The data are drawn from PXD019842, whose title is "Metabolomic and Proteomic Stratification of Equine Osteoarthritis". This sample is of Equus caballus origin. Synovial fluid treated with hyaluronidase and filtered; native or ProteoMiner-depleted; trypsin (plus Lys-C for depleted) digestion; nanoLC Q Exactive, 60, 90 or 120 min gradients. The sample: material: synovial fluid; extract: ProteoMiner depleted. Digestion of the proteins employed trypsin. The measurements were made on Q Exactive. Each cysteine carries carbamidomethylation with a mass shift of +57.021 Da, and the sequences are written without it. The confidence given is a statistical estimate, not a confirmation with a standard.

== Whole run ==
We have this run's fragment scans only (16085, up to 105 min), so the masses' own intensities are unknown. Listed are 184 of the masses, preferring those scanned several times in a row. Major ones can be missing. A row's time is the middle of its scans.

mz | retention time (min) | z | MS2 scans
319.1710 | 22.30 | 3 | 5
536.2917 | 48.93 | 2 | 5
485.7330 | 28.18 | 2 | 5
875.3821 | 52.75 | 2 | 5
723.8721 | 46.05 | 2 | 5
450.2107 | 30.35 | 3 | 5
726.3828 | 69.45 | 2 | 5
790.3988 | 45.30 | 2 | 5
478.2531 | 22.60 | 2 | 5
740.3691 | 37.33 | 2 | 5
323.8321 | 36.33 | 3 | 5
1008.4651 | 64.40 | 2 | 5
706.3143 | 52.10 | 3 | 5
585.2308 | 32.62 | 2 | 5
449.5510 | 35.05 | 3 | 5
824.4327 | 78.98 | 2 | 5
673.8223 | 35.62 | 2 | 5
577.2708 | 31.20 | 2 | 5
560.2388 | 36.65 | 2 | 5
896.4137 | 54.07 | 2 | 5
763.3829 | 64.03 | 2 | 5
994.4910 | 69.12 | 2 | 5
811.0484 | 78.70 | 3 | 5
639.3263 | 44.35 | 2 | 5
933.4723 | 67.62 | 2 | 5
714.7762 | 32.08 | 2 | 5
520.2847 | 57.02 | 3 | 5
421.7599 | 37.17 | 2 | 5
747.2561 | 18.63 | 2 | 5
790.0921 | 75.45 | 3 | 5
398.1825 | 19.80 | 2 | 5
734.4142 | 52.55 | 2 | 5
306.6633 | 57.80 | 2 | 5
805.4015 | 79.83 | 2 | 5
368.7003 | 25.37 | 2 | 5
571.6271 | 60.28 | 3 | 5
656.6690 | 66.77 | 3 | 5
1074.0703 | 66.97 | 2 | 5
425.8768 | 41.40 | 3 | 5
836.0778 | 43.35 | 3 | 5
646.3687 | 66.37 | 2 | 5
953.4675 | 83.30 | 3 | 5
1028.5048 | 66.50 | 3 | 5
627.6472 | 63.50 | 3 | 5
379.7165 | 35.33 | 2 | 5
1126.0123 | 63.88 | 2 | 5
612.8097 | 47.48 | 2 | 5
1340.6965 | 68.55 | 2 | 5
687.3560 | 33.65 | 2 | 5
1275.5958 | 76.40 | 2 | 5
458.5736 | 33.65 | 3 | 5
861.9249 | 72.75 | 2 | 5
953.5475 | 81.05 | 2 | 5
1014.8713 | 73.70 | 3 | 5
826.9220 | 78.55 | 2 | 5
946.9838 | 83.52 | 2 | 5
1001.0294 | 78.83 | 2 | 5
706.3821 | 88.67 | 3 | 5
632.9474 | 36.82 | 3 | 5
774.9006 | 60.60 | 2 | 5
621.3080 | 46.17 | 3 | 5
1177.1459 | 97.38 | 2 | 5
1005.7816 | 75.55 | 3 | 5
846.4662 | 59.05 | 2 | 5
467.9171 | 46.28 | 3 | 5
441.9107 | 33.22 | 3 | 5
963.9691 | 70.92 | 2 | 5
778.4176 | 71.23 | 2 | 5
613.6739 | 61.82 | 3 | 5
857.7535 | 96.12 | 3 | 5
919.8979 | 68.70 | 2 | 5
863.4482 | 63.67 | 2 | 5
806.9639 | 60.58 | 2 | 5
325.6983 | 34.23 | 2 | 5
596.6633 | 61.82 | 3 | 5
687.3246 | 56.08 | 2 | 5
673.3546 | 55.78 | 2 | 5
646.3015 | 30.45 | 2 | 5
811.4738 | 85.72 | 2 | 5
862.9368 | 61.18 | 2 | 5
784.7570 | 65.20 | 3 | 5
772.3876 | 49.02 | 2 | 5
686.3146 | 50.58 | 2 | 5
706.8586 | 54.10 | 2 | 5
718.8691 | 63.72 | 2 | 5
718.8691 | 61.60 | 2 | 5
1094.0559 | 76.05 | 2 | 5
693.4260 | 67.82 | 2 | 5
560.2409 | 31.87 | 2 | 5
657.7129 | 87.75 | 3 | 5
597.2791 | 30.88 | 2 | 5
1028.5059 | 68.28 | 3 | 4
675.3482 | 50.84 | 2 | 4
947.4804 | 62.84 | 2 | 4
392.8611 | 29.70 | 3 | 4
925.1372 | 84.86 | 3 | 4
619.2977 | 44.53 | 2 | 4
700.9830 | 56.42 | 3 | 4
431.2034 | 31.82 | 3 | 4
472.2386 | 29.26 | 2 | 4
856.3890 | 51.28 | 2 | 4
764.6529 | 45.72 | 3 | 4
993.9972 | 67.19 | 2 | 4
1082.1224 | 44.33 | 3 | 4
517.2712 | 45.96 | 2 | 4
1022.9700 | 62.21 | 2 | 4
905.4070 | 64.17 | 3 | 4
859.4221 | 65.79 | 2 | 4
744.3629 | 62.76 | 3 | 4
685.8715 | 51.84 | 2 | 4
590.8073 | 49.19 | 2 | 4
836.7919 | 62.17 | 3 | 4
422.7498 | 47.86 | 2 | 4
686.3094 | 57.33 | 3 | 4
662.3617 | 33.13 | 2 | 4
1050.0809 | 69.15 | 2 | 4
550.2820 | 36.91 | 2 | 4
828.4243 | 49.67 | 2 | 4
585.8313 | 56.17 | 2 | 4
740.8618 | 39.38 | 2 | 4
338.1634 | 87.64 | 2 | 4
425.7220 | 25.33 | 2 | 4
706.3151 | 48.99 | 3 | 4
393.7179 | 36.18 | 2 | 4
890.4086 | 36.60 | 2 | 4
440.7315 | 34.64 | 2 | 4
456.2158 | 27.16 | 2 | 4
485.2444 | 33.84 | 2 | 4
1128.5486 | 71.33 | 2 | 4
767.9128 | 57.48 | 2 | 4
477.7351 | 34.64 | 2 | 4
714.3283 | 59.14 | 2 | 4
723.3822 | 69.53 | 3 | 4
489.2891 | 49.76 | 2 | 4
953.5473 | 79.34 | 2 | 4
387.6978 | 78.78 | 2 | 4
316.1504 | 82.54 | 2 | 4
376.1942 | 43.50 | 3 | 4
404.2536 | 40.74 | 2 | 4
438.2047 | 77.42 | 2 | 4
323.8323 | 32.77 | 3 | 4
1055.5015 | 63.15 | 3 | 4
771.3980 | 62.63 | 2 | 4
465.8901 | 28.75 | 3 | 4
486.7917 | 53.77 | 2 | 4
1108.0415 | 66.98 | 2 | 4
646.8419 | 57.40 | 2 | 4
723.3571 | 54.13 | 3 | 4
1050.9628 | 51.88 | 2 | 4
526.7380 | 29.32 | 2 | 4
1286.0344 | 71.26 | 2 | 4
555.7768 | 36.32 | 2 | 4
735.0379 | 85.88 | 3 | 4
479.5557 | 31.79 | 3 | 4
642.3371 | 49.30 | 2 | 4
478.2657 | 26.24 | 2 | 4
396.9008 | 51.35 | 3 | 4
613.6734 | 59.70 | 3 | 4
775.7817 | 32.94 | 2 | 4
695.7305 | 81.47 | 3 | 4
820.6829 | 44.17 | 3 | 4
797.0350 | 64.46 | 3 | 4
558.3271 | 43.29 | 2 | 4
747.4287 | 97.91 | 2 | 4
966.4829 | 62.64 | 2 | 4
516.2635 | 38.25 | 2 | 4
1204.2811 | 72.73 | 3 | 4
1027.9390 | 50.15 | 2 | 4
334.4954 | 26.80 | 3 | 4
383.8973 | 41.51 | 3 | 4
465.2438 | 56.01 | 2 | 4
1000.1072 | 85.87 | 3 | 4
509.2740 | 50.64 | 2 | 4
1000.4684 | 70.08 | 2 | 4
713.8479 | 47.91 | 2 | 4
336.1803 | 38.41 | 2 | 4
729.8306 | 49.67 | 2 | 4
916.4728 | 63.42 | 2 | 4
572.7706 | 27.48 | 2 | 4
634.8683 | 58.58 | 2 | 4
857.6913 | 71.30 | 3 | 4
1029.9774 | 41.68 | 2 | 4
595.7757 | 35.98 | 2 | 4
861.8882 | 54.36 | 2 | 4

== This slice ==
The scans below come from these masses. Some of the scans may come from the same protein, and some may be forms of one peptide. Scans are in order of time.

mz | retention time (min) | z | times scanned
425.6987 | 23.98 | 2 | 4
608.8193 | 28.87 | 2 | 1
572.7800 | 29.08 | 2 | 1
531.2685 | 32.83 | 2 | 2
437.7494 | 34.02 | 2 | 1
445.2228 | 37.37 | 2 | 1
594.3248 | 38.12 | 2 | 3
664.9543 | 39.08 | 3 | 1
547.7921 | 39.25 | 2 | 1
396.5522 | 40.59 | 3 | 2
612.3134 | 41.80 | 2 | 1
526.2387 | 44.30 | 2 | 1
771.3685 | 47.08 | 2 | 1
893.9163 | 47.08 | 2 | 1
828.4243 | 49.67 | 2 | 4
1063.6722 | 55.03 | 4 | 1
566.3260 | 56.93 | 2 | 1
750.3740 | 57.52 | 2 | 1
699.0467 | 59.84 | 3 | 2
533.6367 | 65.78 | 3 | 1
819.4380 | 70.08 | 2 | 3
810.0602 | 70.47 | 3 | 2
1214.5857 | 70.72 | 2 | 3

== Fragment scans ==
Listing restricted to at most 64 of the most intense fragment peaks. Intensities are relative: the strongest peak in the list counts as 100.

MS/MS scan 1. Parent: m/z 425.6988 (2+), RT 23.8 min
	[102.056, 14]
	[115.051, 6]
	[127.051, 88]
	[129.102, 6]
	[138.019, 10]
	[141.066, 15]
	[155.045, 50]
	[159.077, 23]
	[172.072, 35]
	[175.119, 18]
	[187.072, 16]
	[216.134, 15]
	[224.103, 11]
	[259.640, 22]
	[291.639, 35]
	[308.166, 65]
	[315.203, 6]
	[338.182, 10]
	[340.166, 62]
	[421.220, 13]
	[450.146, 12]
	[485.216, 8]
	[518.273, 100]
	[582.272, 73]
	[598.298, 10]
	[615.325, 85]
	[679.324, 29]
Marked peaks:
m/z 518.273: y4-CH4SO
m/z 615.325: y5-CH4SO
m/z 582.272: y4
m/z 308.166: y5-CH4SO++
m/z 340.166: y5++
m/z 155.045: b2-NH3
m/z 172.072: b2
m/z 291.639: y4++
m/z 679.324: y5
m/z 259.640: y4-CH4SO++
m/z 175.119: y1
m/z 421.220: y3-CH4SO
m/z 338.182: y2
m/z 485.216: y3
Putative peptide: GNPPM[+15.9949]YR (confidence 0.99)
Source protein: Complement C5 (C5, A0A9L0RMF3)

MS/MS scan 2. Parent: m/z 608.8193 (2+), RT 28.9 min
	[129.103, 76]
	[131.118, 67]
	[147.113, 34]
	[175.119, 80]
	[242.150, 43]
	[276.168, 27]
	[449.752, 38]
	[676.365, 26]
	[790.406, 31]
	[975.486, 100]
Marked peaks:
m/z 975.486: y9
m/z 175.119: y1
m/z 242.150: b2
m/z 790.406: y7
m/z 276.168: y2
m/z 676.365: y6
Putative peptide: LQGQNSALETR (confidence 0.99)
Source protein: Angiopoietin-2 (ANGPT4, F6YF49)

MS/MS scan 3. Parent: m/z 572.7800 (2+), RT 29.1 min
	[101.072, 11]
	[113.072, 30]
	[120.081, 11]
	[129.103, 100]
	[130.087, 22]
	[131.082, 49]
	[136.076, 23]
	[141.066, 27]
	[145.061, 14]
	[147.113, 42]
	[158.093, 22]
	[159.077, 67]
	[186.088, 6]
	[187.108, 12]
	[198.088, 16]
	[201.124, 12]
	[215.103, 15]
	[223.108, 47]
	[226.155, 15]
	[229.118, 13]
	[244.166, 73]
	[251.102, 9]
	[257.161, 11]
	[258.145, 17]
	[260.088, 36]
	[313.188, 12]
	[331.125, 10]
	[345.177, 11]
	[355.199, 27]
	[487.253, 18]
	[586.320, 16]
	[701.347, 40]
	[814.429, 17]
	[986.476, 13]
Marked peaks:
m/z 129.103: y1-H2O
m/z 244.166: y2
m/z 159.077: b2
m/z 131.082: a2
m/z 147.113: y1
m/z 701.347: y6
m/z 260.088: int(SGD)
m/z 355.199: y3-NH3
m/z 141.066: b2-H2O
m/z 130.087: y1-NH3
m/z 487.253: y4
m/z 814.429: y7
m/z 586.320: y5
m/z 198.088: b3-H2O
m/z 226.155: y2-H2O
m/z 215.103: int(DV)
m/z 145.061: int(SG)
m/z 229.118: int(DL)
m/z 986.476: y9
m/z 187.108: int(DV-CO)
m/z 201.124: int(DL-CO)
m/z 101.072: imm Q
m/z 331.125: b4
Putative peptide: ASGDLDVDQPK (confidence 0.99)
Source protein: Latent-transforming growth factor beta-binding protein 1 (LTBP1, F6W6E8)

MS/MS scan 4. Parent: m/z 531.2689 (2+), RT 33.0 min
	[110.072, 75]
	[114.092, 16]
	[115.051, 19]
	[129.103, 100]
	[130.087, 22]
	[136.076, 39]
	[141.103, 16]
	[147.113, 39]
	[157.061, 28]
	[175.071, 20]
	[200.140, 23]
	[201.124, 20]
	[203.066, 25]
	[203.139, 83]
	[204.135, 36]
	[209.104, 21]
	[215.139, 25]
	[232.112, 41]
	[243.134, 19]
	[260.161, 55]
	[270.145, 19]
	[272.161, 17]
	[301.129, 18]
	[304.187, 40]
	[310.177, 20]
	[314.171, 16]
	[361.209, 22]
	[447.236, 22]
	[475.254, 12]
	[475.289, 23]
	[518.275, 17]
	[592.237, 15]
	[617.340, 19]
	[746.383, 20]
Marked peaks:
m/z 129.103: y1-H2O
m/z 110.072: imm H
m/z 147.113: y1
m/z 136.076: imm Y
m/z 203.066: b2
m/z 130.087: y1-NH3
m/z 447.236: y3
m/z 746.383: y6
m/z 310.177: y2
m/z 175.071: a2
m/z 617.340: y5
m/z 518.275: y4
Putative peptide: SDLEVAHYK (confidence 0.99)
Source protein: Complement component C8 beta chain (C8B, A0A3Q2LBD1)

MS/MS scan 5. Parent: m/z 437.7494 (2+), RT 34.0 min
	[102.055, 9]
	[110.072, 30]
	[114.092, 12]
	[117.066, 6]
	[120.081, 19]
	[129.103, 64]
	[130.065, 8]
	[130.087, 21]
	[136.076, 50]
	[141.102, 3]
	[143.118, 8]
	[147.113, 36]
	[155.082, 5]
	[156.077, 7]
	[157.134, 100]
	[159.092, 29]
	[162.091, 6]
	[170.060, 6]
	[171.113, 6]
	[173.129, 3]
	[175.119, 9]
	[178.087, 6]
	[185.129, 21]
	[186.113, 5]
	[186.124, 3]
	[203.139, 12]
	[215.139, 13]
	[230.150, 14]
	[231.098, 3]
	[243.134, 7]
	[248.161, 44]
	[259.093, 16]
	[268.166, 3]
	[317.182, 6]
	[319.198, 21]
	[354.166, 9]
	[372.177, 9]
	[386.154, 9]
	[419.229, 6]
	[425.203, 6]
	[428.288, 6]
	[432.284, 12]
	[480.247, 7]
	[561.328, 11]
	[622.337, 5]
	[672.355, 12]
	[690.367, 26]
Marked peaks:
m/z 157.134: a2
m/z 129.103: y1-H2O
m/z 248.161: y2
m/z 147.113: y1
m/z 690.367: y6
m/z 185.129: b2
m/z 130.087: y1-NH3
m/z 319.198: y3
m/z 259.093: int(EE)
m/z 230.150: y2-H2O
m/z 215.139: int(LE-CO)
m/z 432.284: y4
m/z 672.355: y6-H2O
m/z 561.328: y5
m/z 354.166: int(LEE-H2O)
m/z 102.055: imm E
m/z 372.177: int(LEE)
m/z 243.134: int(LE)
m/z 425.203: b4-H2O
m/z 231.098: int(EE-CO)
Putative peptide: ALEELATK (confidence 0.99)
Source protein: Tubulin polymerization-promoting protein family member 3 (TPPP3, A0A9L0T629)

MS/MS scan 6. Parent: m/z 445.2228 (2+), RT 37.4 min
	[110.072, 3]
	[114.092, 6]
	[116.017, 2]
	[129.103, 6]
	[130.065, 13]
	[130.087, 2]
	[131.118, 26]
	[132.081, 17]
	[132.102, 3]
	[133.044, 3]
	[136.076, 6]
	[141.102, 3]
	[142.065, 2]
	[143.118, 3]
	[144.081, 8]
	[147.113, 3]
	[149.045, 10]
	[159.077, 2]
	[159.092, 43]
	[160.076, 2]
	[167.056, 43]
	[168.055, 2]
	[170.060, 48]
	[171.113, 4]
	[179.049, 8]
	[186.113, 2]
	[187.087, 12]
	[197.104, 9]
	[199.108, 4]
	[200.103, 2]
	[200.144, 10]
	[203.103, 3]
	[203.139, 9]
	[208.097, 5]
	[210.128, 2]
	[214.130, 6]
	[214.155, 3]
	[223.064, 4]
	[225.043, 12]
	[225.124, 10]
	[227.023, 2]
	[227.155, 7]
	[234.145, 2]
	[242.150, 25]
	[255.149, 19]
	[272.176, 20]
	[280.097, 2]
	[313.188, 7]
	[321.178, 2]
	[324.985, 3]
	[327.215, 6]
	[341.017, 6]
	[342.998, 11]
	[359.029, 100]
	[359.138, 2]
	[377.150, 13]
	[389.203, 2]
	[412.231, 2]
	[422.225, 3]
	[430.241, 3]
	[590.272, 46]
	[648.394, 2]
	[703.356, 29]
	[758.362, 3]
Marked peaks:
m/z 590.272: y5
m/z 159.092: imm W
m/z 703.356: y6
m/z 272.176: a2
m/z 377.150: y3
m/z 179.049: y1
m/z 327.215: int(IGR)
m/z 133.044: imm C(cam)
m/z 412.231: int(GRPT)
m/z 280.097: y2
m/z 359.138: y3-H2O
Putative peptide: WIGRPTC (confidence 0.95)
Source protein: Complement factor H (CFH, F7E3H8)

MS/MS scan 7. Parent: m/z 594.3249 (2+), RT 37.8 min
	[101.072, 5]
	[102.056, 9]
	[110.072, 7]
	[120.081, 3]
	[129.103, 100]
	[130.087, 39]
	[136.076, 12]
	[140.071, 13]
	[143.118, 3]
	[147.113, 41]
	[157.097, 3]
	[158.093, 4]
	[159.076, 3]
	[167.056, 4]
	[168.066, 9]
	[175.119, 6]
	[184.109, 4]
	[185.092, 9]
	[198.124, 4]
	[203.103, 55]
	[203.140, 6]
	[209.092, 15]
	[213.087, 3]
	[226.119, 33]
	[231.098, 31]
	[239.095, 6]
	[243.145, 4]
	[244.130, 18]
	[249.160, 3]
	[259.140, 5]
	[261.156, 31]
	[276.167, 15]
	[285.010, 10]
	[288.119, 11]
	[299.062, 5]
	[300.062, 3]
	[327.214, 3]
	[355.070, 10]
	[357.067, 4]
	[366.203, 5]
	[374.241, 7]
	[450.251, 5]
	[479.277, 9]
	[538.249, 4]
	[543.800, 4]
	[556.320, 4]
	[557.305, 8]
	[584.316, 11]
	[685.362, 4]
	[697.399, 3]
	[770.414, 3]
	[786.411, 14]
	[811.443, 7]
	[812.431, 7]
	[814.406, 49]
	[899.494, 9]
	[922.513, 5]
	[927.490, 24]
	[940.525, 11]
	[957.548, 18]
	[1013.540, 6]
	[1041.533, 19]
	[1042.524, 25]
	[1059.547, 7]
Marked peaks:
m/z 129.103: y1-H2O
m/z 814.406: b7
m/z 147.113: y1
m/z 130.087: y1-NH3
m/z 226.119: b2-H2O
m/z 261.156: y2
m/z 1042.524: y9-NH3
m/z 927.490: b8
m/z 1041.533: b9
m/z 244.130: b2
m/z 786.411: a7
m/z 102.056: imm E
m/z 899.494: a8
m/z 374.241: y3
m/z 1059.547: y9
m/z 1013.540: a9
m/z 101.072: imm Q
m/z 243.145: y2-H2O
Putative peptide: KDNKQEAINK (confidence 0.99)
Source protein: Beta-defensin (A0A3Q2HBB8)

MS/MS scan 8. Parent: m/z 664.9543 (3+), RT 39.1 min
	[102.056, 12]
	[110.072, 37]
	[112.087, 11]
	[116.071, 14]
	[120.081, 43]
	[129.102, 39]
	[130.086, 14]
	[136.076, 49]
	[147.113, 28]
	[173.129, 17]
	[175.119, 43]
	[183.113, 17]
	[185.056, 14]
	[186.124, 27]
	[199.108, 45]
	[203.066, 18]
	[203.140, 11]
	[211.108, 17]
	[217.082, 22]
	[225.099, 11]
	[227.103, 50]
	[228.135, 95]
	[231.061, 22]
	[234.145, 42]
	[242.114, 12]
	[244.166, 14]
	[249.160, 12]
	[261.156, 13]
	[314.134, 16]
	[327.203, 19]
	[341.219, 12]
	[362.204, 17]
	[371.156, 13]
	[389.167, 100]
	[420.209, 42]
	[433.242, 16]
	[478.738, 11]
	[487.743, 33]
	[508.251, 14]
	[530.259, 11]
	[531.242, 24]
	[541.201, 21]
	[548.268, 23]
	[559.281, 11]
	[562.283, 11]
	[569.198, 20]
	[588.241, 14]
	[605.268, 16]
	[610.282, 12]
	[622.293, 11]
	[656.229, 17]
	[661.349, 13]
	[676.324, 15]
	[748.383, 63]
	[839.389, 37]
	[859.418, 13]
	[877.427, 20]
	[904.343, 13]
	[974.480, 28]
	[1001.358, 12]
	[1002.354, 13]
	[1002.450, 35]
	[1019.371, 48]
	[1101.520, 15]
Marked peaks:
m/z 748.383: y7
m/z 1019.371: b9
m/z 120.081: imm F
m/z 234.145: y2
m/z 420.209: y4
m/z 129.102: y1-H2O
m/z 110.072: imm H
m/z 487.743: y9++
m/z 147.113: y1
m/z 974.480: y9
m/z 531.242: y5-NH3
m/z 548.268: y5
m/z 231.061: b2
m/z 541.201: a5
m/z 877.427: y8
m/z 569.198: b5
m/z 203.066: a2
m/z 656.229: b6
m/z 314.134: int(TDP)
m/z 130.086: y1-NH3
m/z 1002.354: b9-NH3
m/z 661.349: y6
m/z 904.343: b8
m/z 859.418: y8-H2O
m/z 102.056: imm E
m/z 1001.358: b9-H2O
m/z 530.259: y5-H2O
m/z 478.738: y9-H2O++
Putative peptide: DDSNHSFTDPESLQGESK (confidence 0.99)
Source protein: Serpin family G member 1 (SERPING1, F7CZW9)

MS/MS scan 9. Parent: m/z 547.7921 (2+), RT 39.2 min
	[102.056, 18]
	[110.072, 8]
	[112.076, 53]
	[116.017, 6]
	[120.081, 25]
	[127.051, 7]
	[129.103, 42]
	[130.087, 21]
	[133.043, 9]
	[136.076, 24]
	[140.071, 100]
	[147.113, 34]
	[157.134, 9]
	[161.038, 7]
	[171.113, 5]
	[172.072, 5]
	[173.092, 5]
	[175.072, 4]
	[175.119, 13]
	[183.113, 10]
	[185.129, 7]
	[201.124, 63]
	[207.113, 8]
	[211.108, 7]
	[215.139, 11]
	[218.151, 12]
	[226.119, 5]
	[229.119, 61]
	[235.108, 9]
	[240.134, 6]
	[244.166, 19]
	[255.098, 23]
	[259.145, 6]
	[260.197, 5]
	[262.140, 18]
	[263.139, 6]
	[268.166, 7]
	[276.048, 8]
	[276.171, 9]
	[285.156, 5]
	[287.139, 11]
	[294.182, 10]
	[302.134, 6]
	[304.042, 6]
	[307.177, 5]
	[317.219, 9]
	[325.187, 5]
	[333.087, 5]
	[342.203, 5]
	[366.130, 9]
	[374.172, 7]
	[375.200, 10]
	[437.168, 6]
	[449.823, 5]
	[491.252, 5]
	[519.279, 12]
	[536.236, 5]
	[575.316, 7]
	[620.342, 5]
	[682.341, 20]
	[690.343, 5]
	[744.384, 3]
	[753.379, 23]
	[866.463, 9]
Marked peaks:
m/z 201.124: a2
m/z 229.119: b2
m/z 129.103: y1-H2O
m/z 147.113: y1
m/z 136.076: imm Y
m/z 753.379: y7
m/z 130.087: y1-NH3
m/z 682.341: y6
m/z 102.056: imm E
m/z 519.279: y5
m/z 218.151: y2
m/z 317.219: y3
m/z 366.130: int(YSD)
m/z 866.463: y8
m/z 211.108: b2-H2O
m/z 437.168: int(AYSD)
m/z 302.134: int(SDV)
m/z 342.203: b3
Putative peptide: VEIAYSDVAK (confidence 0.99)
Source protein: Chloride intracellular channel protein (CLIC4, A0A3Q2H514)

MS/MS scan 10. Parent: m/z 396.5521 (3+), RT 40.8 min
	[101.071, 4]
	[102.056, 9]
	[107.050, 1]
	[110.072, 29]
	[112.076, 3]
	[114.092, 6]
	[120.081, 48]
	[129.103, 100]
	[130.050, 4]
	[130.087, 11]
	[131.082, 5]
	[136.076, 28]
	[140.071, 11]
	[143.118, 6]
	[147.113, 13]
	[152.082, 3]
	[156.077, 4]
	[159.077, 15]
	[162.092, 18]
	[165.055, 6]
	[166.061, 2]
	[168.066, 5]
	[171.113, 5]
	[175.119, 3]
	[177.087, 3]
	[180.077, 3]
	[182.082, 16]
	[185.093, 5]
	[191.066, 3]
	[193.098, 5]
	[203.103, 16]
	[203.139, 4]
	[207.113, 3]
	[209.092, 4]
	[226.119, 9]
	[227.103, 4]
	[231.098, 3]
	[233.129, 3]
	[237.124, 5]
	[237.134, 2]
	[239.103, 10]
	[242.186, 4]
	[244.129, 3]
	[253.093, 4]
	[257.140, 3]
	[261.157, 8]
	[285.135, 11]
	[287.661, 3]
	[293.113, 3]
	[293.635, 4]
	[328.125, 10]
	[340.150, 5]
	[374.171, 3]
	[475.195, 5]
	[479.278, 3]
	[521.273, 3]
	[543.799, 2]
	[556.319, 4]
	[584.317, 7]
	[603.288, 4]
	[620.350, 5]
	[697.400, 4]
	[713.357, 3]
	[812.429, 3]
Same neutral mass as scan 7, in a different charge state, but 3 min later. The peaks in common include that scan's b2, y1 and y2.
Marked peaks:
m/z 129.103: y1-H2O
m/z 147.113: y1
m/z 130.087: y1-NH3
m/z 102.056: imm E
m/z 226.119: b2-H2O
m/z 261.157: y2
m/z 131.082: y2++
m/z 227.103: b2-NH3
m/z 101.071: imm Q
m/z 244.129: b2
m/z 287.661: y5++
m/z 521.273: b9++
Putative peptide: KDNKQEAINK (confidence 0.90)
Source protein: Beta-defensin (A0A3Q2HBB8)

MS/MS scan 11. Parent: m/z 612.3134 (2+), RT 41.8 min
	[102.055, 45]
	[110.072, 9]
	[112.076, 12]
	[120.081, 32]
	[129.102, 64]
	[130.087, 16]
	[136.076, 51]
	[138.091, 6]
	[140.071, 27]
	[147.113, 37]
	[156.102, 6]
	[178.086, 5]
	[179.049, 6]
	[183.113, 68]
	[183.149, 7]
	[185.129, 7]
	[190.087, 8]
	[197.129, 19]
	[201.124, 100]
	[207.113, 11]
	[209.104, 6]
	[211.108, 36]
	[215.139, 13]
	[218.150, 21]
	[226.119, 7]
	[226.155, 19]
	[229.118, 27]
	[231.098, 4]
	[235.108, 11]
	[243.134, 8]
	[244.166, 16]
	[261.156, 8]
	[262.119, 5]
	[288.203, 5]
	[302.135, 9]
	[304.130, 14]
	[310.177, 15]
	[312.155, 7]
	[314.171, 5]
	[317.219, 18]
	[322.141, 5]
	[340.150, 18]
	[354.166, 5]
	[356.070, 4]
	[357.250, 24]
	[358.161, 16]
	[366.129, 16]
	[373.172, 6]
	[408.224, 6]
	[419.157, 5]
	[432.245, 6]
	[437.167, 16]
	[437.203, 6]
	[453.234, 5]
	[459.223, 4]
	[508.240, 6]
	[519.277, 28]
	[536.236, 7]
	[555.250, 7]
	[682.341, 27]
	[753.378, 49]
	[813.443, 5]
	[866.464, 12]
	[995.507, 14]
Compared with scan 9, the neutral mass is about 129.04 Da heavier. The peaks in common include that scan's y1, y2, y3, y5, y6, y7 and y8. Moved by the same mass: that scan's b2 to 358.161 (b3 here).
Marked peaks:
m/z 201.124: a2
m/z 129.102: y1-H2O
m/z 136.076: imm Y
m/z 753.378: y7
m/z 102.055: a1
m/z 147.113: y1
m/z 211.108: b2-H2O
m/z 519.277: y5
m/z 682.341: y6
m/z 229.118: b2
m/z 218.150: y2
m/z 317.219: y3
m/z 340.150: b3-H2O
m/z 358.161: b3
m/z 366.129: int(YSD)
m/z 437.167: int(AYSD)
m/z 130.087: y1-NH3
m/z 304.130: int(AYS-H2O)
m/z 995.507: y9
m/z 215.139: int(EI-CO)
m/z 866.464: y8
m/z 207.113: int(AY-CO)
m/z 235.108: int(AY)
m/z 302.135: int(SDV)
m/z 243.134: int(EI)
m/z 185.129: int(IA)
m/z 373.172: int(SDVA)
m/z 432.245: y4
m/z 314.171: int(EIA)
m/z 453.234: b4-H2O
m/z 322.141: int(AYS)
Putative peptide: EVEIAYSDVAK (confidence 0.99)
Source protein: Chloride intracellular channel protein (CLIC4, A0A3Q2H514)

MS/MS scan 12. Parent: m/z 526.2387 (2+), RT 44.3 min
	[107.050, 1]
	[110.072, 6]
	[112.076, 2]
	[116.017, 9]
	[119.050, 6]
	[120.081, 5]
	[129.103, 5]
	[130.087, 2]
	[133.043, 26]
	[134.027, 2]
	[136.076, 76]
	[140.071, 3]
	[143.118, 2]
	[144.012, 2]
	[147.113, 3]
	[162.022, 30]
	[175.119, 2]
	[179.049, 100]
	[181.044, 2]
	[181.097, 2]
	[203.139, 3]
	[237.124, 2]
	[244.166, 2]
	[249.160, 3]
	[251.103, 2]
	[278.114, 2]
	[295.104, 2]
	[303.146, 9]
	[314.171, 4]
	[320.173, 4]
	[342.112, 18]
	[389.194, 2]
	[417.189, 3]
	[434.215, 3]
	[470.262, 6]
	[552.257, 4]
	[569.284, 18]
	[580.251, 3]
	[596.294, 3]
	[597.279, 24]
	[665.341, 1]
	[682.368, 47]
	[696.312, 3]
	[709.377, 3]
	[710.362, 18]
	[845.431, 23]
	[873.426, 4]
Marked peaks:
m/z 179.049: y1
m/z 136.076: imm Y
m/z 682.368: a6
m/z 133.043: imm C(cam)
m/z 597.279: b5
m/z 845.431: a7
m/z 342.112: y2
m/z 569.284: a5
m/z 710.362: b6
m/z 303.146: b2-NH3
m/z 320.173: b2
m/z 873.426: b7
m/z 417.189: b4-NH3
m/z 580.251: b5-NH3
m/z 434.215: b4
m/z 278.114: int(GGY)
Putative peptide: YRGGYIYC (confidence 0.98)
Source protein: Complement factor H (CFH, F7E3H8)

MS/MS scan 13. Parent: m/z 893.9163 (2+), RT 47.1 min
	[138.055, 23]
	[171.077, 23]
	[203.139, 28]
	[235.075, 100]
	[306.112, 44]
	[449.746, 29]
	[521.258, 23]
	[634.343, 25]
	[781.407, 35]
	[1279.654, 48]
Marked peaks:
m/z 235.075: b2
m/z 1279.654: y12
m/z 306.112: b3
m/z 781.407: y7
m/z 634.343: y6
m/z 521.258: y5
m/z 171.077: b2-CH4SO
Putative peptide: M[+15.9949]SASDPNSSIFLTDSAK (confidence 0.90)
Source protein: Tryptophan--tRNA ligase, cytoplasmic (WARS1, A0A9L0R368)

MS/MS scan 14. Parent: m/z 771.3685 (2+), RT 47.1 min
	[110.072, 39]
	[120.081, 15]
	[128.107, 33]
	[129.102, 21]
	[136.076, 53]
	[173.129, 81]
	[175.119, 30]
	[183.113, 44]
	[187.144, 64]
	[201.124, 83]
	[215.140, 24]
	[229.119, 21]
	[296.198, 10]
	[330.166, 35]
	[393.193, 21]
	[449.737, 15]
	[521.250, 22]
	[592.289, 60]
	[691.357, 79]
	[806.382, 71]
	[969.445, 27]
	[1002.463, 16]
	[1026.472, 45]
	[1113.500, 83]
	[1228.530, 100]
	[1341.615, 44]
Marked peaks:
m/z 1228.530: y11
m/z 201.124: b2
m/z 1113.500: y10
m/z 173.129: a2
m/z 691.357: y6
m/z 806.382: y7
m/z 187.144: int(TI-CO)
m/z 592.289: y5
m/z 136.076: imm Y
m/z 1026.472: y9
m/z 1341.615: y12
m/z 183.113: b2-H2O
m/z 330.166: int(TID)
m/z 175.119: y1
m/z 969.445: y8
m/z 215.140: int(TI)
m/z 521.250: y4
m/z 229.119: int(ID)
m/z 393.193: y3
m/z 296.198: b3-H2O
Putative peptide: VTIDSGYDVAQMSR (confidence 0.99)
Source protein: Chitinase-3-like protein 1 (CHI3L1, A0A3Q2LG11)

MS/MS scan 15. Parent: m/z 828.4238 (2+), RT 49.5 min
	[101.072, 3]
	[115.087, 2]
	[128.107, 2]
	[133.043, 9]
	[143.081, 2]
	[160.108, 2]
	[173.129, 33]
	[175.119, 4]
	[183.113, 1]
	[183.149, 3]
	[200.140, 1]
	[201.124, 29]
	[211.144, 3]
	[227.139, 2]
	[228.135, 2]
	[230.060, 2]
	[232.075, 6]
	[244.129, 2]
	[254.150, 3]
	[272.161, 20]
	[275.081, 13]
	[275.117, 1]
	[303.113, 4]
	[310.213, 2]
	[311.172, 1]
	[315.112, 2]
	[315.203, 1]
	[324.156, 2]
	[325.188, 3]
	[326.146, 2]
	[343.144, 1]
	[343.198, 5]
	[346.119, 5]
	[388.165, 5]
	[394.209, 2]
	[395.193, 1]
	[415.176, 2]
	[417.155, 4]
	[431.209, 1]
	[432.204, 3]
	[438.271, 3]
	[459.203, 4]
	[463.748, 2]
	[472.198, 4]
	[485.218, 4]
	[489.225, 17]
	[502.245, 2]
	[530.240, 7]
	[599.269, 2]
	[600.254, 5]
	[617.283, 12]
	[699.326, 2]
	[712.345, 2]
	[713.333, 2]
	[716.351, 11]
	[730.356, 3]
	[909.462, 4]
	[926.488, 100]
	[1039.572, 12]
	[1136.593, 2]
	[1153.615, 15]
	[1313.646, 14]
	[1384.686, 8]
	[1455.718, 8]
Marked peaks:
m/z 926.488: y8
m/z 173.129: a2
m/z 201.124: b2
m/z 272.161: b3
m/z 489.225: y4
m/z 1153.615: y10
m/z 1313.646: y11
m/z 275.081: int(CN)
m/z 1039.572: b10
m/z 716.351: y6
m/z 133.043: imm C(cam)
m/z 1384.686: y12
m/z 1455.718: y13
m/z 232.075: int(AC)
m/z 388.165: int(CNL)
m/z 343.198: b4
m/z 346.119: int(ACN)
m/z 303.113: int(AAC)
m/z 485.218: b5-H2O
m/z 472.198: y4-NH3
m/z 909.462: y8-NH3
m/z 175.119: y1
m/z 417.155: int(AACN)
m/z 459.203: int(ACNL)
m/z 432.204: y3
m/z 211.144: int(LP)
m/z 183.149: int(LP-CO)
m/z 730.356: b7
m/z 101.072: imm Q
m/z 254.150: b3-H2O
m/z 325.188: b4-H2O
m/z 438.271: int(NLPI)
m/z 143.081: int(AA)
m/z 415.176: y3-NH3
m/z 310.213: int(PIV)
m/z 228.135: int(NL)
m/z 712.345: b7-H2O
m/z 115.087: int(AA-CO)
m/z 463.748: y8++
m/z 713.333: b7-NH3
m/z 1136.593: y10-NH3
m/z 699.326: y6-NH3
m/z 315.112: int(GPC)
m/z 315.203: a4
m/z 183.113: b2-H2O
m/z 200.140: int(NL-CO)
Putative peptide: TVAACNLPIVQGPCR (confidence 0.99)
Source protein: Protein AMBP (AMBP, A0A5F5PEG5)

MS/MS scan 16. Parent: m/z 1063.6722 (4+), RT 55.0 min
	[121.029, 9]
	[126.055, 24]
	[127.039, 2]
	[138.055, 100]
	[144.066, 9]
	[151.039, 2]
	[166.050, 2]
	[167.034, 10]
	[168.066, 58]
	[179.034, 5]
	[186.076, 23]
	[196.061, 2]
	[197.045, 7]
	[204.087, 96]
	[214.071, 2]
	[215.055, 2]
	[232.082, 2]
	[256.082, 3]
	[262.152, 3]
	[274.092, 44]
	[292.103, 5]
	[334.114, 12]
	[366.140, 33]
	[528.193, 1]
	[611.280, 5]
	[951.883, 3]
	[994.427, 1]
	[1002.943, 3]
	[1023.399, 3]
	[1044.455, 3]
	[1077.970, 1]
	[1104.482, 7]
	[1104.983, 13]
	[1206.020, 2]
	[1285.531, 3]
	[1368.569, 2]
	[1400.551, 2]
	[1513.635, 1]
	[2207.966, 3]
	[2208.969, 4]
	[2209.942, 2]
Marked peaks:
m/z 138.055: HexNAc fragment oxonium
m/z 204.087: HexNAc oxonium
m/z 168.066: HexNAc-2H2O oxonium
m/z 274.092: NeuAc-H2O oxonium
m/z 366.140: HexHexNAc oxonium
m/z 186.076: HexNAc-H2O oxonium
m/z 1104.983: Y1++ M+1
m/z 144.066: HexNAc fragment oxonium
m/z 1104.482: Y1++
m/z 611.280: y5
m/z 292.103: NeuAc oxonium
m/z 2208.969: Y1 M+1
m/z 1002.943: Y0++
m/z 1023.399: y8
m/z 2207.966: Y1
m/z 1285.531: y10
m/z 262.152: y2
m/z 1206.020: Y2++
m/z 1400.551: y11
m/z 528.193: Hex2HexNAc oxonium
m/z 1513.635: y12
Putative peptide: LN[+2245.7990]YTLDYVCHDGYESR selected as M+1 (confidence 0.90)
Source protein: Complement factor H (CFH, F7E3H8)

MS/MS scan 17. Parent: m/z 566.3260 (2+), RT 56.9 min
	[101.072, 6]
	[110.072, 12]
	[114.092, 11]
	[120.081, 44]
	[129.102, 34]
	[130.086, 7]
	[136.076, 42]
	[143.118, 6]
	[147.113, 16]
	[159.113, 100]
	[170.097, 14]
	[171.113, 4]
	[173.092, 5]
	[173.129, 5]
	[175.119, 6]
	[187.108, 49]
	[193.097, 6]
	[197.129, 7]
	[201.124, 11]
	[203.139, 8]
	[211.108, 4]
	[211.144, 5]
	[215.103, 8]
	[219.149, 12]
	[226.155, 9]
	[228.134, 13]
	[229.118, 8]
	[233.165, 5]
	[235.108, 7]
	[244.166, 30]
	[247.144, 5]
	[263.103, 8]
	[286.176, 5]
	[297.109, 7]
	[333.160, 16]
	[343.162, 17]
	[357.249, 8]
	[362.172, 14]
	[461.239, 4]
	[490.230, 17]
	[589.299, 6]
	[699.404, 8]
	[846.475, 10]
Marked peaks:
m/z 159.113: a2
m/z 187.108: b2
m/z 120.081: imm F
m/z 129.102: y1-H2O
m/z 244.166: y2
m/z 490.230: int(FDVQ)
m/z 343.162: int(DVQ)
m/z 147.113: y1
m/z 362.172: int(VFD)
m/z 228.134: int(VQ)
m/z 219.149: int(VF-CO)
m/z 846.475: y7
m/z 226.155: y2-H2O
m/z 699.404: y6
m/z 215.103: int(DV)
m/z 263.103: int(FD)
m/z 357.249: y3
m/z 235.108: int(FD-CO)
m/z 130.086: y1-NH3
m/z 101.072: imm Q
m/z 211.144: int(IP)
m/z 247.144: int(VF)
m/z 286.176: b3
m/z 461.239: int(VVFD)
Putative peptide: SVVFDVQIPK (confidence 0.99)
Source protein: Inter-alpha-trypsin inhibitor heavy chain 2 (ITIH2, F7DAF6)

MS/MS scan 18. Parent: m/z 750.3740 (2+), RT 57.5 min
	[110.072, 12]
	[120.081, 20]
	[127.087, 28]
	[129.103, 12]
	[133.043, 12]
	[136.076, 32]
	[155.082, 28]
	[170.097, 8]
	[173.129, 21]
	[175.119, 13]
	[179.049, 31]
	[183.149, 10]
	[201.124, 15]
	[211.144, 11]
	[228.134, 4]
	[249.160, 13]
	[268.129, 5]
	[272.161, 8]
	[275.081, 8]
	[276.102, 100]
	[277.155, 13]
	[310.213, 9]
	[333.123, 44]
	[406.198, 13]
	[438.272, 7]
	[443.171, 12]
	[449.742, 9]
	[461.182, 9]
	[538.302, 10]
Compared with scan 15, the neutral mass is about 156.10 Da lighter. The peaks in common include scan 15's b2 and b3. Moved by the same mass: scan 15's y3 to 276.102 (y2 here), y4 to 333.123 (y3 here).
Marked peaks:
m/z 276.102: y2
m/z 333.123: y3
m/z 179.049: y1
m/z 127.087: int(GP-CO)
m/z 155.082: int(GP)
m/z 173.129: a2
m/z 201.124: b2
m/z 133.043: imm C(cam)
m/z 443.171: y4-H2O
m/z 211.144: int(LP)
m/z 183.149: int(LP-CO)
m/z 461.182: y4
m/z 310.213: int(PIV)
m/z 275.081: int(CN)
m/z 272.161: b3
m/z 438.272: int(NLPI)
m/z 228.134: int(NL)
Putative peptide: TVAACNLPIVQGPC (confidence 0.90)
Source protein: Protein AMBP (AMBP, A0A5F5PEG5)

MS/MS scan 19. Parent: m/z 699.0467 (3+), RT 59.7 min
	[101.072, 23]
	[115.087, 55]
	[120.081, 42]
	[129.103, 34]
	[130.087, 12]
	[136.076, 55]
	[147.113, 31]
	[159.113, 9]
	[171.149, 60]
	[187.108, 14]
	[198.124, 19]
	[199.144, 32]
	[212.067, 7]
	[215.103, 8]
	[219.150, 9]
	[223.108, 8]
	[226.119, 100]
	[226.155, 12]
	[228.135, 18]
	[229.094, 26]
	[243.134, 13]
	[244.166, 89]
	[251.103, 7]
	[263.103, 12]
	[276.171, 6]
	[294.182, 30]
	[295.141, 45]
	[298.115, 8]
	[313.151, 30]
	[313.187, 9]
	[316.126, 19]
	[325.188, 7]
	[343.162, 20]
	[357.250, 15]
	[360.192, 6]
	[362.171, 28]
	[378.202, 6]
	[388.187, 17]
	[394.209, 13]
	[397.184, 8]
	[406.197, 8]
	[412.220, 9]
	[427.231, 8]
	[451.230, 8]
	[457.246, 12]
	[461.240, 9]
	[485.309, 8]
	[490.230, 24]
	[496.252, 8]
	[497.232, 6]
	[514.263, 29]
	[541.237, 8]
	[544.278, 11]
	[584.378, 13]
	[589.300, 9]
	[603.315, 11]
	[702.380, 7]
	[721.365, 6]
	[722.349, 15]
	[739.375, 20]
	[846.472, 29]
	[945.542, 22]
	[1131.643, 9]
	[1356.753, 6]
Compared with scan 17, this peptide measures about 963.48 Da heavier. The peaks in common include scan 17's y1, y2, y3 and y7.
Marked peaks:
m/z 244.166: y2
m/z 171.149: a2
m/z 295.141: int(SPQ-H2O)
m/z 120.081: imm F
m/z 129.103: y1-H2O
m/z 199.144: b2
m/z 147.113: y1
m/z 313.151: int(SPQ)
m/z 846.472: y7
m/z 514.263: b5
m/z 362.171: int(VFD)
m/z 490.230: int(FDVQ)
m/z 101.072: imm Q
m/z 945.542: y8
m/z 343.162: int(DVQ)
m/z 739.375: b7
m/z 316.126: int(NNS)
m/z 722.349: b7-NH3
m/z 357.250: y3
m/z 584.378: y5
m/z 226.155: y2-H2O
m/z 130.087: y1-NH3
m/z 1131.643: y10
m/z 313.187: b3
m/z 461.240: int(VVFD)
m/z 412.220: int(PQSV)
m/z 485.309: y4
m/z 298.115: int(NNS-H2O)
m/z 427.231: b4
m/z 451.230: int(PQPQ)
m/z 496.252: b5-H2O
m/z 497.232: b5-NH3
m/z 721.365: b7-H2O
m/z 1356.753: y12
Putative peptide: VVNNSPQPQSVVFDVQIPK (confidence 0.99)
Source protein: Inter-alpha-trypsin inhibitor heavy chain 2 (ITIH2, F7DAF6)

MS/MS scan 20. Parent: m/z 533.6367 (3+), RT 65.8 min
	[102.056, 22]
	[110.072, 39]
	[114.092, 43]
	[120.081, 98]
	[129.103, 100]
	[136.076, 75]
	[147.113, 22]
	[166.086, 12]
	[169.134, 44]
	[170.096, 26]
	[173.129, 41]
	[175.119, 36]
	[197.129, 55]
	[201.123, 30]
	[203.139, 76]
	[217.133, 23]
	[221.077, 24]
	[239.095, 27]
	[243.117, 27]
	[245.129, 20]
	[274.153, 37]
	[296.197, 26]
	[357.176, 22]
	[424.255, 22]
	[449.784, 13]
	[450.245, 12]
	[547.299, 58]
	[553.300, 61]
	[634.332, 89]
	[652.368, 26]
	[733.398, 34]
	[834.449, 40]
Marked peaks:
m/z 120.081: imm F
m/z 634.332: y5
m/z 553.300: b5
m/z 547.299: y4
m/z 197.129: b2
m/z 169.134: a2
m/z 173.129: int(TV-CO)
m/z 834.449: y7
m/z 274.153: y4++
m/z 175.119: y1
m/z 733.398: y6
m/z 201.123: int(TV)
m/z 296.197: b3
m/z 652.368: b6
m/z 217.133: int(PF-CO)
m/z 357.176: int(VQE)
m/z 102.056: imm E
m/z 424.255: b4
m/z 245.129: int(PF)
m/z 450.245: y3
Putative peptide: PVVQEVLTVSPFQR (confidence 0.99)
Source protein: Complement component C6 (C6, A0A5F5PZ48)

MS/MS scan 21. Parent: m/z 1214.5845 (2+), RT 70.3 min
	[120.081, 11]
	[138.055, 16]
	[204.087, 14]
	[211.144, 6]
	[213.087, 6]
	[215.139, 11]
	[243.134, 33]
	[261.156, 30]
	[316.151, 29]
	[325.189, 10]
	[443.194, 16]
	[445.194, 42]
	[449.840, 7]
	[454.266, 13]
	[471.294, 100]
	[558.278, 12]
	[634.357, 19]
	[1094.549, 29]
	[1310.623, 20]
Marked peaks:
m/z 471.294: y4
m/z 445.194: b4
m/z 243.134: int(IE)
m/z 261.156: y2
m/z 1094.549: y9
m/z 316.151: b3
m/z 1310.623: y11
m/z 634.357: y5
m/z 454.266: y4-NH3
m/z 558.278: b5
m/z 215.139: int(IE-CO)
m/z 120.081: imm F
m/z 325.189: int(PLN)
m/z 213.087: int(PD)
m/z 211.144: int(PL)
Putative peptide: SDIEIENGFISEPDFTYPLNK (confidence 0.90)
Source protein: Complement factor H (CFH, F7E3H8)

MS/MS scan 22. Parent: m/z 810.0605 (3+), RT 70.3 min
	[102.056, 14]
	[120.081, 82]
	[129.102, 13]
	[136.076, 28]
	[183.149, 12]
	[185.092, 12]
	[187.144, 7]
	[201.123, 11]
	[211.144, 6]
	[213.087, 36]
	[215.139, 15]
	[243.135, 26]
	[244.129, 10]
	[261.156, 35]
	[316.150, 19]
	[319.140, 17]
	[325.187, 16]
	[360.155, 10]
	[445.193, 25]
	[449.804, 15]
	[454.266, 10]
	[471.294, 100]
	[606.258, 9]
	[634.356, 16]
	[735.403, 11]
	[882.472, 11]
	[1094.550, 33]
The same neutral mass as scan 21, in a different charge state and at about the same time. The peaks in common include that scan's b3, b4, y2, y4, y5 and y9.
Marked peaks:
m/z 471.294: y4
m/z 120.081: imm F
m/z 213.087: int(PD)
m/z 261.156: y2
m/z 1094.550: y9
m/z 136.076: imm Y
m/z 243.135: int(IE)
m/z 445.193: b4
m/z 316.150: b3
m/z 319.140: int(NGF)
m/z 634.356: y5
m/z 325.187: int(PLN)
m/z 215.139: int(IE-CO)
m/z 102.056: imm E
m/z 129.102: y1-H2O
m/z 183.149: int(PL-CO)
m/z 185.092: int(PD-CO)
m/z 201.123: int(IS)
m/z 882.472: y7
m/z 735.403: y6
m/z 244.129: y2-NH3
m/z 360.155: int(PDF)
m/z 454.266: y4-NH3
m/z 211.144: int(PL)
Putative peptide: SDIEIENGFISEPDFTYPLNK (confidence 0.90)
Source protein: Complement factor H (CFH, F7E3H8)

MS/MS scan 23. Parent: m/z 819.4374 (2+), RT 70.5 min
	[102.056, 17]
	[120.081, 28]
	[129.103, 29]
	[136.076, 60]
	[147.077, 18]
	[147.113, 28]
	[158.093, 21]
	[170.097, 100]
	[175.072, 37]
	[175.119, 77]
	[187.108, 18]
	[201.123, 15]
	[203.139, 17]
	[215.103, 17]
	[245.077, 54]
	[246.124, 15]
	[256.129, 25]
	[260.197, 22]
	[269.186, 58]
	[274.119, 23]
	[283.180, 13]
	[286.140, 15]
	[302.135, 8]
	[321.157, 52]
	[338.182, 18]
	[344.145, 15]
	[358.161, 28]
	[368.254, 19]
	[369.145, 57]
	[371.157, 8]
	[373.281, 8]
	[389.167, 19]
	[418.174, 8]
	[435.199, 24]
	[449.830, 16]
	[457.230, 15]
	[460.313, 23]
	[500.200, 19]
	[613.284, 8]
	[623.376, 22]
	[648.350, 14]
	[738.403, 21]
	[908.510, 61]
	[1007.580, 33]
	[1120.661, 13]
Marked peaks:
m/z 908.510: y8
m/z 136.076: imm Y
m/z 175.072: b2
m/z 1007.580: y9
m/z 129.103: y1-H2O
m/z 147.113: y1
m/z 358.161: int(DEL)
m/z 256.129: b3-H2O
m/z 460.313: y4
m/z 623.376: y5
m/z 260.197: y2
m/z 738.403: y6
m/z 389.167: b4
m/z 500.200: b5-H2O
m/z 147.077: a2
m/z 102.056: imm E
m/z 457.230: int(VDEL)
m/z 344.145: int(VDE)
m/z 286.140: int(GID)
m/z 1120.661: y10
m/z 613.284: b6-H2O
m/z 373.281: y3
m/z 302.135: int(SVD)
m/z 371.157: b4-H2O
Putative peptide: SSVDELVGIDYSLLK (confidence 0.99)
Source protein: Phospholipid transfer protein (PLTP, F7CR03)

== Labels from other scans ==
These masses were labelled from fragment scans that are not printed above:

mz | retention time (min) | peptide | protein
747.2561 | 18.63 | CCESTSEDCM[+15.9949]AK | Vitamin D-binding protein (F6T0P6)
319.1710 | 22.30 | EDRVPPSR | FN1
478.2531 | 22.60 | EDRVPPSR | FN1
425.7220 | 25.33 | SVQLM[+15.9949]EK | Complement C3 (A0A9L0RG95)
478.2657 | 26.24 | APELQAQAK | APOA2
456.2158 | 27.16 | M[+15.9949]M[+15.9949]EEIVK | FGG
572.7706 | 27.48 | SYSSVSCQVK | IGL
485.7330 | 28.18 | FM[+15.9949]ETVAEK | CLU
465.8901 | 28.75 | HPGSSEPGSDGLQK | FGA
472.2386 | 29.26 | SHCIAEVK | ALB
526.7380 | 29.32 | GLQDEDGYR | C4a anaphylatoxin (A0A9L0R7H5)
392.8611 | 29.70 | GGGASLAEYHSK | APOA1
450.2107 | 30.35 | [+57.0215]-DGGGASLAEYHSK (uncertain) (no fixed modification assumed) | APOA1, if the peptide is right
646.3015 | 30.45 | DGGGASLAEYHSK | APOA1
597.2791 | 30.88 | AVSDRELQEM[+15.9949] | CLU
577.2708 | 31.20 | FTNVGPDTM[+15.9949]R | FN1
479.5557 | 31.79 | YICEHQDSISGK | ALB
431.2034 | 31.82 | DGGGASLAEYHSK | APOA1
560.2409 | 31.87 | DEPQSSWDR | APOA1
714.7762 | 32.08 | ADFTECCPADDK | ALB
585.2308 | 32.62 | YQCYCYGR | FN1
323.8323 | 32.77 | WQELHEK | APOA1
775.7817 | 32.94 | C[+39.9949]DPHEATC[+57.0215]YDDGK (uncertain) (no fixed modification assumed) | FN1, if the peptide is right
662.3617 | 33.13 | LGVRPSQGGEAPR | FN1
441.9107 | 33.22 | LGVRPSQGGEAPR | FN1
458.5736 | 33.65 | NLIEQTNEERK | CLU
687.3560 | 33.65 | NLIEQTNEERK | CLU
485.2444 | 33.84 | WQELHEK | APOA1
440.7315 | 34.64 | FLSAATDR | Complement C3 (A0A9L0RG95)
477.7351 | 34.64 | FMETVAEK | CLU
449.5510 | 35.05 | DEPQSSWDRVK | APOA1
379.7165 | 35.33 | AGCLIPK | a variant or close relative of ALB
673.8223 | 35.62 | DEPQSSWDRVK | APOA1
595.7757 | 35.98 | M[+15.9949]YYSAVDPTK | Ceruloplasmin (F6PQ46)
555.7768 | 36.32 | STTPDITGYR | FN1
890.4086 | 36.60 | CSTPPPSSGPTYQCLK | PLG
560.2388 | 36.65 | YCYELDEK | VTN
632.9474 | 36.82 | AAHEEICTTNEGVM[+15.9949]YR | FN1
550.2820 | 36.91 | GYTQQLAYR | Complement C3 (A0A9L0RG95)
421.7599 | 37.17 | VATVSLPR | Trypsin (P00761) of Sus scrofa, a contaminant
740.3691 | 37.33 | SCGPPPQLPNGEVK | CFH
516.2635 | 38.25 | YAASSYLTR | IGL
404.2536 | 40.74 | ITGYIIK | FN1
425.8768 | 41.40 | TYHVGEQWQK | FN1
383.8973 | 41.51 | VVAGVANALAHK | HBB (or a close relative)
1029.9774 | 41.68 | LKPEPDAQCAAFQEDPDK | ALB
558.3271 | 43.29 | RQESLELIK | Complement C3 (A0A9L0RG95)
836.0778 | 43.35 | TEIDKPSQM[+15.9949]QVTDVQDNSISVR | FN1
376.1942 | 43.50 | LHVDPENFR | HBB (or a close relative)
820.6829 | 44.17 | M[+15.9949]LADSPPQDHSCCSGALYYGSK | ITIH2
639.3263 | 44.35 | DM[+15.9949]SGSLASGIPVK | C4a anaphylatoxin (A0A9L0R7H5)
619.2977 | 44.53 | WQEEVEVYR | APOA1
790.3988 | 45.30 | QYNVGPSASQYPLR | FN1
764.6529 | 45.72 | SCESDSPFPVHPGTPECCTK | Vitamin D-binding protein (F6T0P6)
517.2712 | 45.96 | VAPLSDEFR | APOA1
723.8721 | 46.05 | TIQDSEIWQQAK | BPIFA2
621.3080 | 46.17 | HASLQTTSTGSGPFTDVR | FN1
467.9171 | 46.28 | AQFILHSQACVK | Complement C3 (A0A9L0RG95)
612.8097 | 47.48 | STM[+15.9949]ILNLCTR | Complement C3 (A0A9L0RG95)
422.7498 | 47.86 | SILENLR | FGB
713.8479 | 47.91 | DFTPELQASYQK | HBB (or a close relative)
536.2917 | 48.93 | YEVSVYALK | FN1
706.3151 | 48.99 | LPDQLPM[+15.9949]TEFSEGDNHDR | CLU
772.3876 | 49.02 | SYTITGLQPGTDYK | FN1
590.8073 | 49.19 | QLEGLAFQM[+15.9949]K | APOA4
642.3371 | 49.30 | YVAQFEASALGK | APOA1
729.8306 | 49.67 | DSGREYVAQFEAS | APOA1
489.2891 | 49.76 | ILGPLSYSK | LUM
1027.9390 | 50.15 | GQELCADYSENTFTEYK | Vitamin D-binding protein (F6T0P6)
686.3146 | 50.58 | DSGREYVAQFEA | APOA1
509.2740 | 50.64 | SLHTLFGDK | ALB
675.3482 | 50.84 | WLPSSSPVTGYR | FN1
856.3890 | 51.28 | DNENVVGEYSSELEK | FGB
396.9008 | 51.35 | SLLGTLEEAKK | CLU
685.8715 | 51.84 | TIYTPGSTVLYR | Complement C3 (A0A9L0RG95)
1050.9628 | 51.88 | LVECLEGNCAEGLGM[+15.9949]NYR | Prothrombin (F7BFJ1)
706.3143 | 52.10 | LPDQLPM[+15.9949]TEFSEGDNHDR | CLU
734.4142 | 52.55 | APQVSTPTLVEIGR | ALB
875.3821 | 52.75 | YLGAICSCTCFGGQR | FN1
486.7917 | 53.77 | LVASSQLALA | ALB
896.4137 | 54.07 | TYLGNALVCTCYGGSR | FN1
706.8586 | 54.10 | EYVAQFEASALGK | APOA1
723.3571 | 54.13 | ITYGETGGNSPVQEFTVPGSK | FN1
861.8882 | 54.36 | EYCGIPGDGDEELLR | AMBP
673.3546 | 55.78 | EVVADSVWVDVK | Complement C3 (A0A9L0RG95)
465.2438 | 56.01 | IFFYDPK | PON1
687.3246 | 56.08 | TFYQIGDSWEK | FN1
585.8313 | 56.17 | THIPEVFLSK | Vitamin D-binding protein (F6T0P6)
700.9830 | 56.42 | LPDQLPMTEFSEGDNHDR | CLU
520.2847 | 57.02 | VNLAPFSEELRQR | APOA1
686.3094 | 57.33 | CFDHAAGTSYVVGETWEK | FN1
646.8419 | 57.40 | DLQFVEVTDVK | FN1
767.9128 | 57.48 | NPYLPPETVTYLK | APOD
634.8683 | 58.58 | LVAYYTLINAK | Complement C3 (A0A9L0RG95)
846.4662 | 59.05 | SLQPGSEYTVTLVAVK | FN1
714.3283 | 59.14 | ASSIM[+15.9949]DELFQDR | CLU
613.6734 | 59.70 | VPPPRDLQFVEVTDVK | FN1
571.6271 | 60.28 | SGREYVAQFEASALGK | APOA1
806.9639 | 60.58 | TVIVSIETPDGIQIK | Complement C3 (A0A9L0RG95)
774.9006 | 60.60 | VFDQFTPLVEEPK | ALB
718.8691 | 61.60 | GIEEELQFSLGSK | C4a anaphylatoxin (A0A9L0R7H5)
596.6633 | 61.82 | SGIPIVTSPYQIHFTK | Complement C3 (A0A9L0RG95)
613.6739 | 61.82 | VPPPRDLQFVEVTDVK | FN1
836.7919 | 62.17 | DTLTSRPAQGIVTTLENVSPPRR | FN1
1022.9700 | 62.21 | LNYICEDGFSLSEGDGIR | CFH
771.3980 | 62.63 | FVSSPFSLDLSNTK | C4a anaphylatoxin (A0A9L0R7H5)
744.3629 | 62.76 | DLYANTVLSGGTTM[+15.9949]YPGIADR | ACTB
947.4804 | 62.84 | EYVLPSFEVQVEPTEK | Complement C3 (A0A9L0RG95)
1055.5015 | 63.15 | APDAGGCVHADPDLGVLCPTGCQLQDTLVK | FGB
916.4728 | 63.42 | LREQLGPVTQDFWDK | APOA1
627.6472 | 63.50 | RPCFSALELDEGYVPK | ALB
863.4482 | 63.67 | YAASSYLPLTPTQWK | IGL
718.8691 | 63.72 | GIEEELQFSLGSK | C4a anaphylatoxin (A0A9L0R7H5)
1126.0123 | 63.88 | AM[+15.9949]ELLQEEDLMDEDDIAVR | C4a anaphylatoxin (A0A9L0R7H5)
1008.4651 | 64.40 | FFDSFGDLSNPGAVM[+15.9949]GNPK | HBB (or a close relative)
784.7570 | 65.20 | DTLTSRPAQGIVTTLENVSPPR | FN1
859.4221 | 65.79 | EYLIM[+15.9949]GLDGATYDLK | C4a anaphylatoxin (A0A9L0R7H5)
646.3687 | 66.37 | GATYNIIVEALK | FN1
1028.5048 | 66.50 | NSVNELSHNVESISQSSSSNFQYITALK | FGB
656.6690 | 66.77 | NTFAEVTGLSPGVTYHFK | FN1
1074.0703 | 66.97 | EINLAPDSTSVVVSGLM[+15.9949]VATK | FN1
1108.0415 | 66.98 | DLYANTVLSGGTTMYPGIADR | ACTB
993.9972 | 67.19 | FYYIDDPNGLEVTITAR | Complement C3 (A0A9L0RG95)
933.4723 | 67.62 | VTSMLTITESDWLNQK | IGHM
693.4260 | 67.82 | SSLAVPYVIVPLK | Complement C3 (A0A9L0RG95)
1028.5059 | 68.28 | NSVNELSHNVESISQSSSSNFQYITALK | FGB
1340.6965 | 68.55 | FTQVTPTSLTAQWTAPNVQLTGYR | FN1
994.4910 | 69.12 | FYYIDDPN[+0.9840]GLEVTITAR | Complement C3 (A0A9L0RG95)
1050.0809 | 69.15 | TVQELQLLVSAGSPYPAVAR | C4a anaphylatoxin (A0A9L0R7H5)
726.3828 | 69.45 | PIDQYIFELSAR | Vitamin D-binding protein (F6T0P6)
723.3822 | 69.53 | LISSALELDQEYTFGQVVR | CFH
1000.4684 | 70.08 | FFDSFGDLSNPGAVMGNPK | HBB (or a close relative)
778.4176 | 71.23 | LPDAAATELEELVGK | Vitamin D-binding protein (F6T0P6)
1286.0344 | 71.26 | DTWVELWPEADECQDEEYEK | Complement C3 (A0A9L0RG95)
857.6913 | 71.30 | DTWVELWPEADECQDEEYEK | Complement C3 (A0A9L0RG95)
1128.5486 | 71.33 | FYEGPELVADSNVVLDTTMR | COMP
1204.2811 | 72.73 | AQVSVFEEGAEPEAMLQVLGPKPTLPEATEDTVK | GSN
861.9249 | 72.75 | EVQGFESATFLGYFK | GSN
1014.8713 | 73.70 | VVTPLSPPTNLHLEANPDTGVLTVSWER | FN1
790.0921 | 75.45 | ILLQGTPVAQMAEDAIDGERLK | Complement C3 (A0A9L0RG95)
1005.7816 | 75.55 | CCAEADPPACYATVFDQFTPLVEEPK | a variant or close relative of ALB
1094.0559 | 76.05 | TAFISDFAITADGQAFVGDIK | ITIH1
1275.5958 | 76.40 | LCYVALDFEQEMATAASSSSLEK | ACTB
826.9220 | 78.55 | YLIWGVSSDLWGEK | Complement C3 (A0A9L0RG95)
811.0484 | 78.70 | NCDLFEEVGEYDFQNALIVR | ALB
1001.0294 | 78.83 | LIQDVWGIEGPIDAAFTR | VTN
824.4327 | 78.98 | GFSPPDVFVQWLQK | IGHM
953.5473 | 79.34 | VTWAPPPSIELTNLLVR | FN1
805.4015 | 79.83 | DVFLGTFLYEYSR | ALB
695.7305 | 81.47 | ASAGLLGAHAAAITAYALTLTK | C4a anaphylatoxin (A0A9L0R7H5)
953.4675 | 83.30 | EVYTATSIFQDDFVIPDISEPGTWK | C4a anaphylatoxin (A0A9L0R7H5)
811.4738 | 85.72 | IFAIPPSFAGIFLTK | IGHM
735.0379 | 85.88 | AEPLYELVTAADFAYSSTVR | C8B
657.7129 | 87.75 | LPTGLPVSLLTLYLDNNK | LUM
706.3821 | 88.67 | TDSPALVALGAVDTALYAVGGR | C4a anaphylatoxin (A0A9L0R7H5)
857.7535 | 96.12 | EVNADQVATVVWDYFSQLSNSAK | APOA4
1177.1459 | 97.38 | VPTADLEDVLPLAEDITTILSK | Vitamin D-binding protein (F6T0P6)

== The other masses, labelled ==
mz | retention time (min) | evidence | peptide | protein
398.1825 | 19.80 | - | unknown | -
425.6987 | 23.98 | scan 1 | GNPPM[+15.9949]YR | Complement C5 (A0A9L0RMF3)
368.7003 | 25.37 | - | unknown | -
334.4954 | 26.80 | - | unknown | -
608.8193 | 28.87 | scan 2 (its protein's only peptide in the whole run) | LQGQNSALETR | ANGPT4 (rests on one peptide)
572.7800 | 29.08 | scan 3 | ASGDLDVDQPK | LTBP1
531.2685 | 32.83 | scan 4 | SDLEVAHYK | C8B
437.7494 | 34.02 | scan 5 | ALEELATK | TPPP3
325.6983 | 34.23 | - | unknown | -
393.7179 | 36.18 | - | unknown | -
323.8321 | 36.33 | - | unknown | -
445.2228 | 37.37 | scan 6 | WIGRPTC | CFH
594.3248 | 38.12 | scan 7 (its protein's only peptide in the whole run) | KDNKQEAINK | Beta-defensin (A0A3Q2HBB8) (rests on one peptide)
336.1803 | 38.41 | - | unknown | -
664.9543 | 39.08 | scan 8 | DDSNHSFTDPESLQGESK | SERPING1
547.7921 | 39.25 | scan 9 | VEIAYSDVAK | CLIC4
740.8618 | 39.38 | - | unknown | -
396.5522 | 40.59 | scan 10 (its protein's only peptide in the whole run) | KDNKQEAINK | Beta-defensin (A0A3Q2HBB8) (rests on one peptide)
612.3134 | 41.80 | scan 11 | EVEIAYSDVAK | CLIC4
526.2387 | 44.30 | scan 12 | YRGGYIYC | CFH
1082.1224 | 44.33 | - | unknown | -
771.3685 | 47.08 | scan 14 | VTIDSGYDVAQMSR | CHI3L1
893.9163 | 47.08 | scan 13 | M[+15.9949]SASDPNSSIFLTDSAK | WARS1
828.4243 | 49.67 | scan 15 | TVAACNLPIVQGPCR | AMBP
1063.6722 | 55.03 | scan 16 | LN[+2245.7990]YTLDYVCHDGYESR selected as M+1 | CFH
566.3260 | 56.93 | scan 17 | SVVFDVQIPK | ITIH2
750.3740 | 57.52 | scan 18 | TVAACNLPIVQGPC | AMBP
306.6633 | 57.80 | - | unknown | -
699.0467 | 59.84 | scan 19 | VVNNSPQPQSVVFDVQIPK | ITIH2
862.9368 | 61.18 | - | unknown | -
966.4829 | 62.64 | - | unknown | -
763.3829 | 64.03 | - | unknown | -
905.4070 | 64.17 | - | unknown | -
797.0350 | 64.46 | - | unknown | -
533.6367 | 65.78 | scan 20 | PVVQEVLTVSPFQR | Complement component C6 (A0A5F5PZ48)
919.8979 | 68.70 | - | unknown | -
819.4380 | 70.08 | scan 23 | SSVDELVGIDYSLLK | PLTP
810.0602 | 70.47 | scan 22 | SDIEIENGFISEPDFTYPLNK | CFH
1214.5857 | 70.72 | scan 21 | SDIEIENGFISEPDFTYPLNK | CFH
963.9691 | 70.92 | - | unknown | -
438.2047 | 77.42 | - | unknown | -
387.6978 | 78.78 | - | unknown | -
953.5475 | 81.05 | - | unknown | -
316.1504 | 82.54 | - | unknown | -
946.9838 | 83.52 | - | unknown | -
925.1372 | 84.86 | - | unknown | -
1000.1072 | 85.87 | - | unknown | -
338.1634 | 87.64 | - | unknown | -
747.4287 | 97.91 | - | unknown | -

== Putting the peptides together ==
- Scans 6, 12, 16, 21 and 22: 4 peptides of Complement factor H (CFH, F7E3H8). These scans cover residues 375-382, 459-479, 536-551 and 1051-1057 of its 1192 residues.
- Scans 9 and 11: 2 peptides of Chloride intracellular channel protein (CLIC4, A0A3Q2H514). These scans cover residues 239-249 of its 278 residues.
- Scans 15 and 18: 2 peptides of Protein AMBP (AMBP, A0A5F5PEG5). These scans cover residues 283-297 of its 352 residues.
- Scans 17 and 19: 2 peptides of Inter-alpha-trypsin inhibitor heavy chain 2 (ITIH2, F7DAF6). These scans cover residues 94-112 of its 946 residues.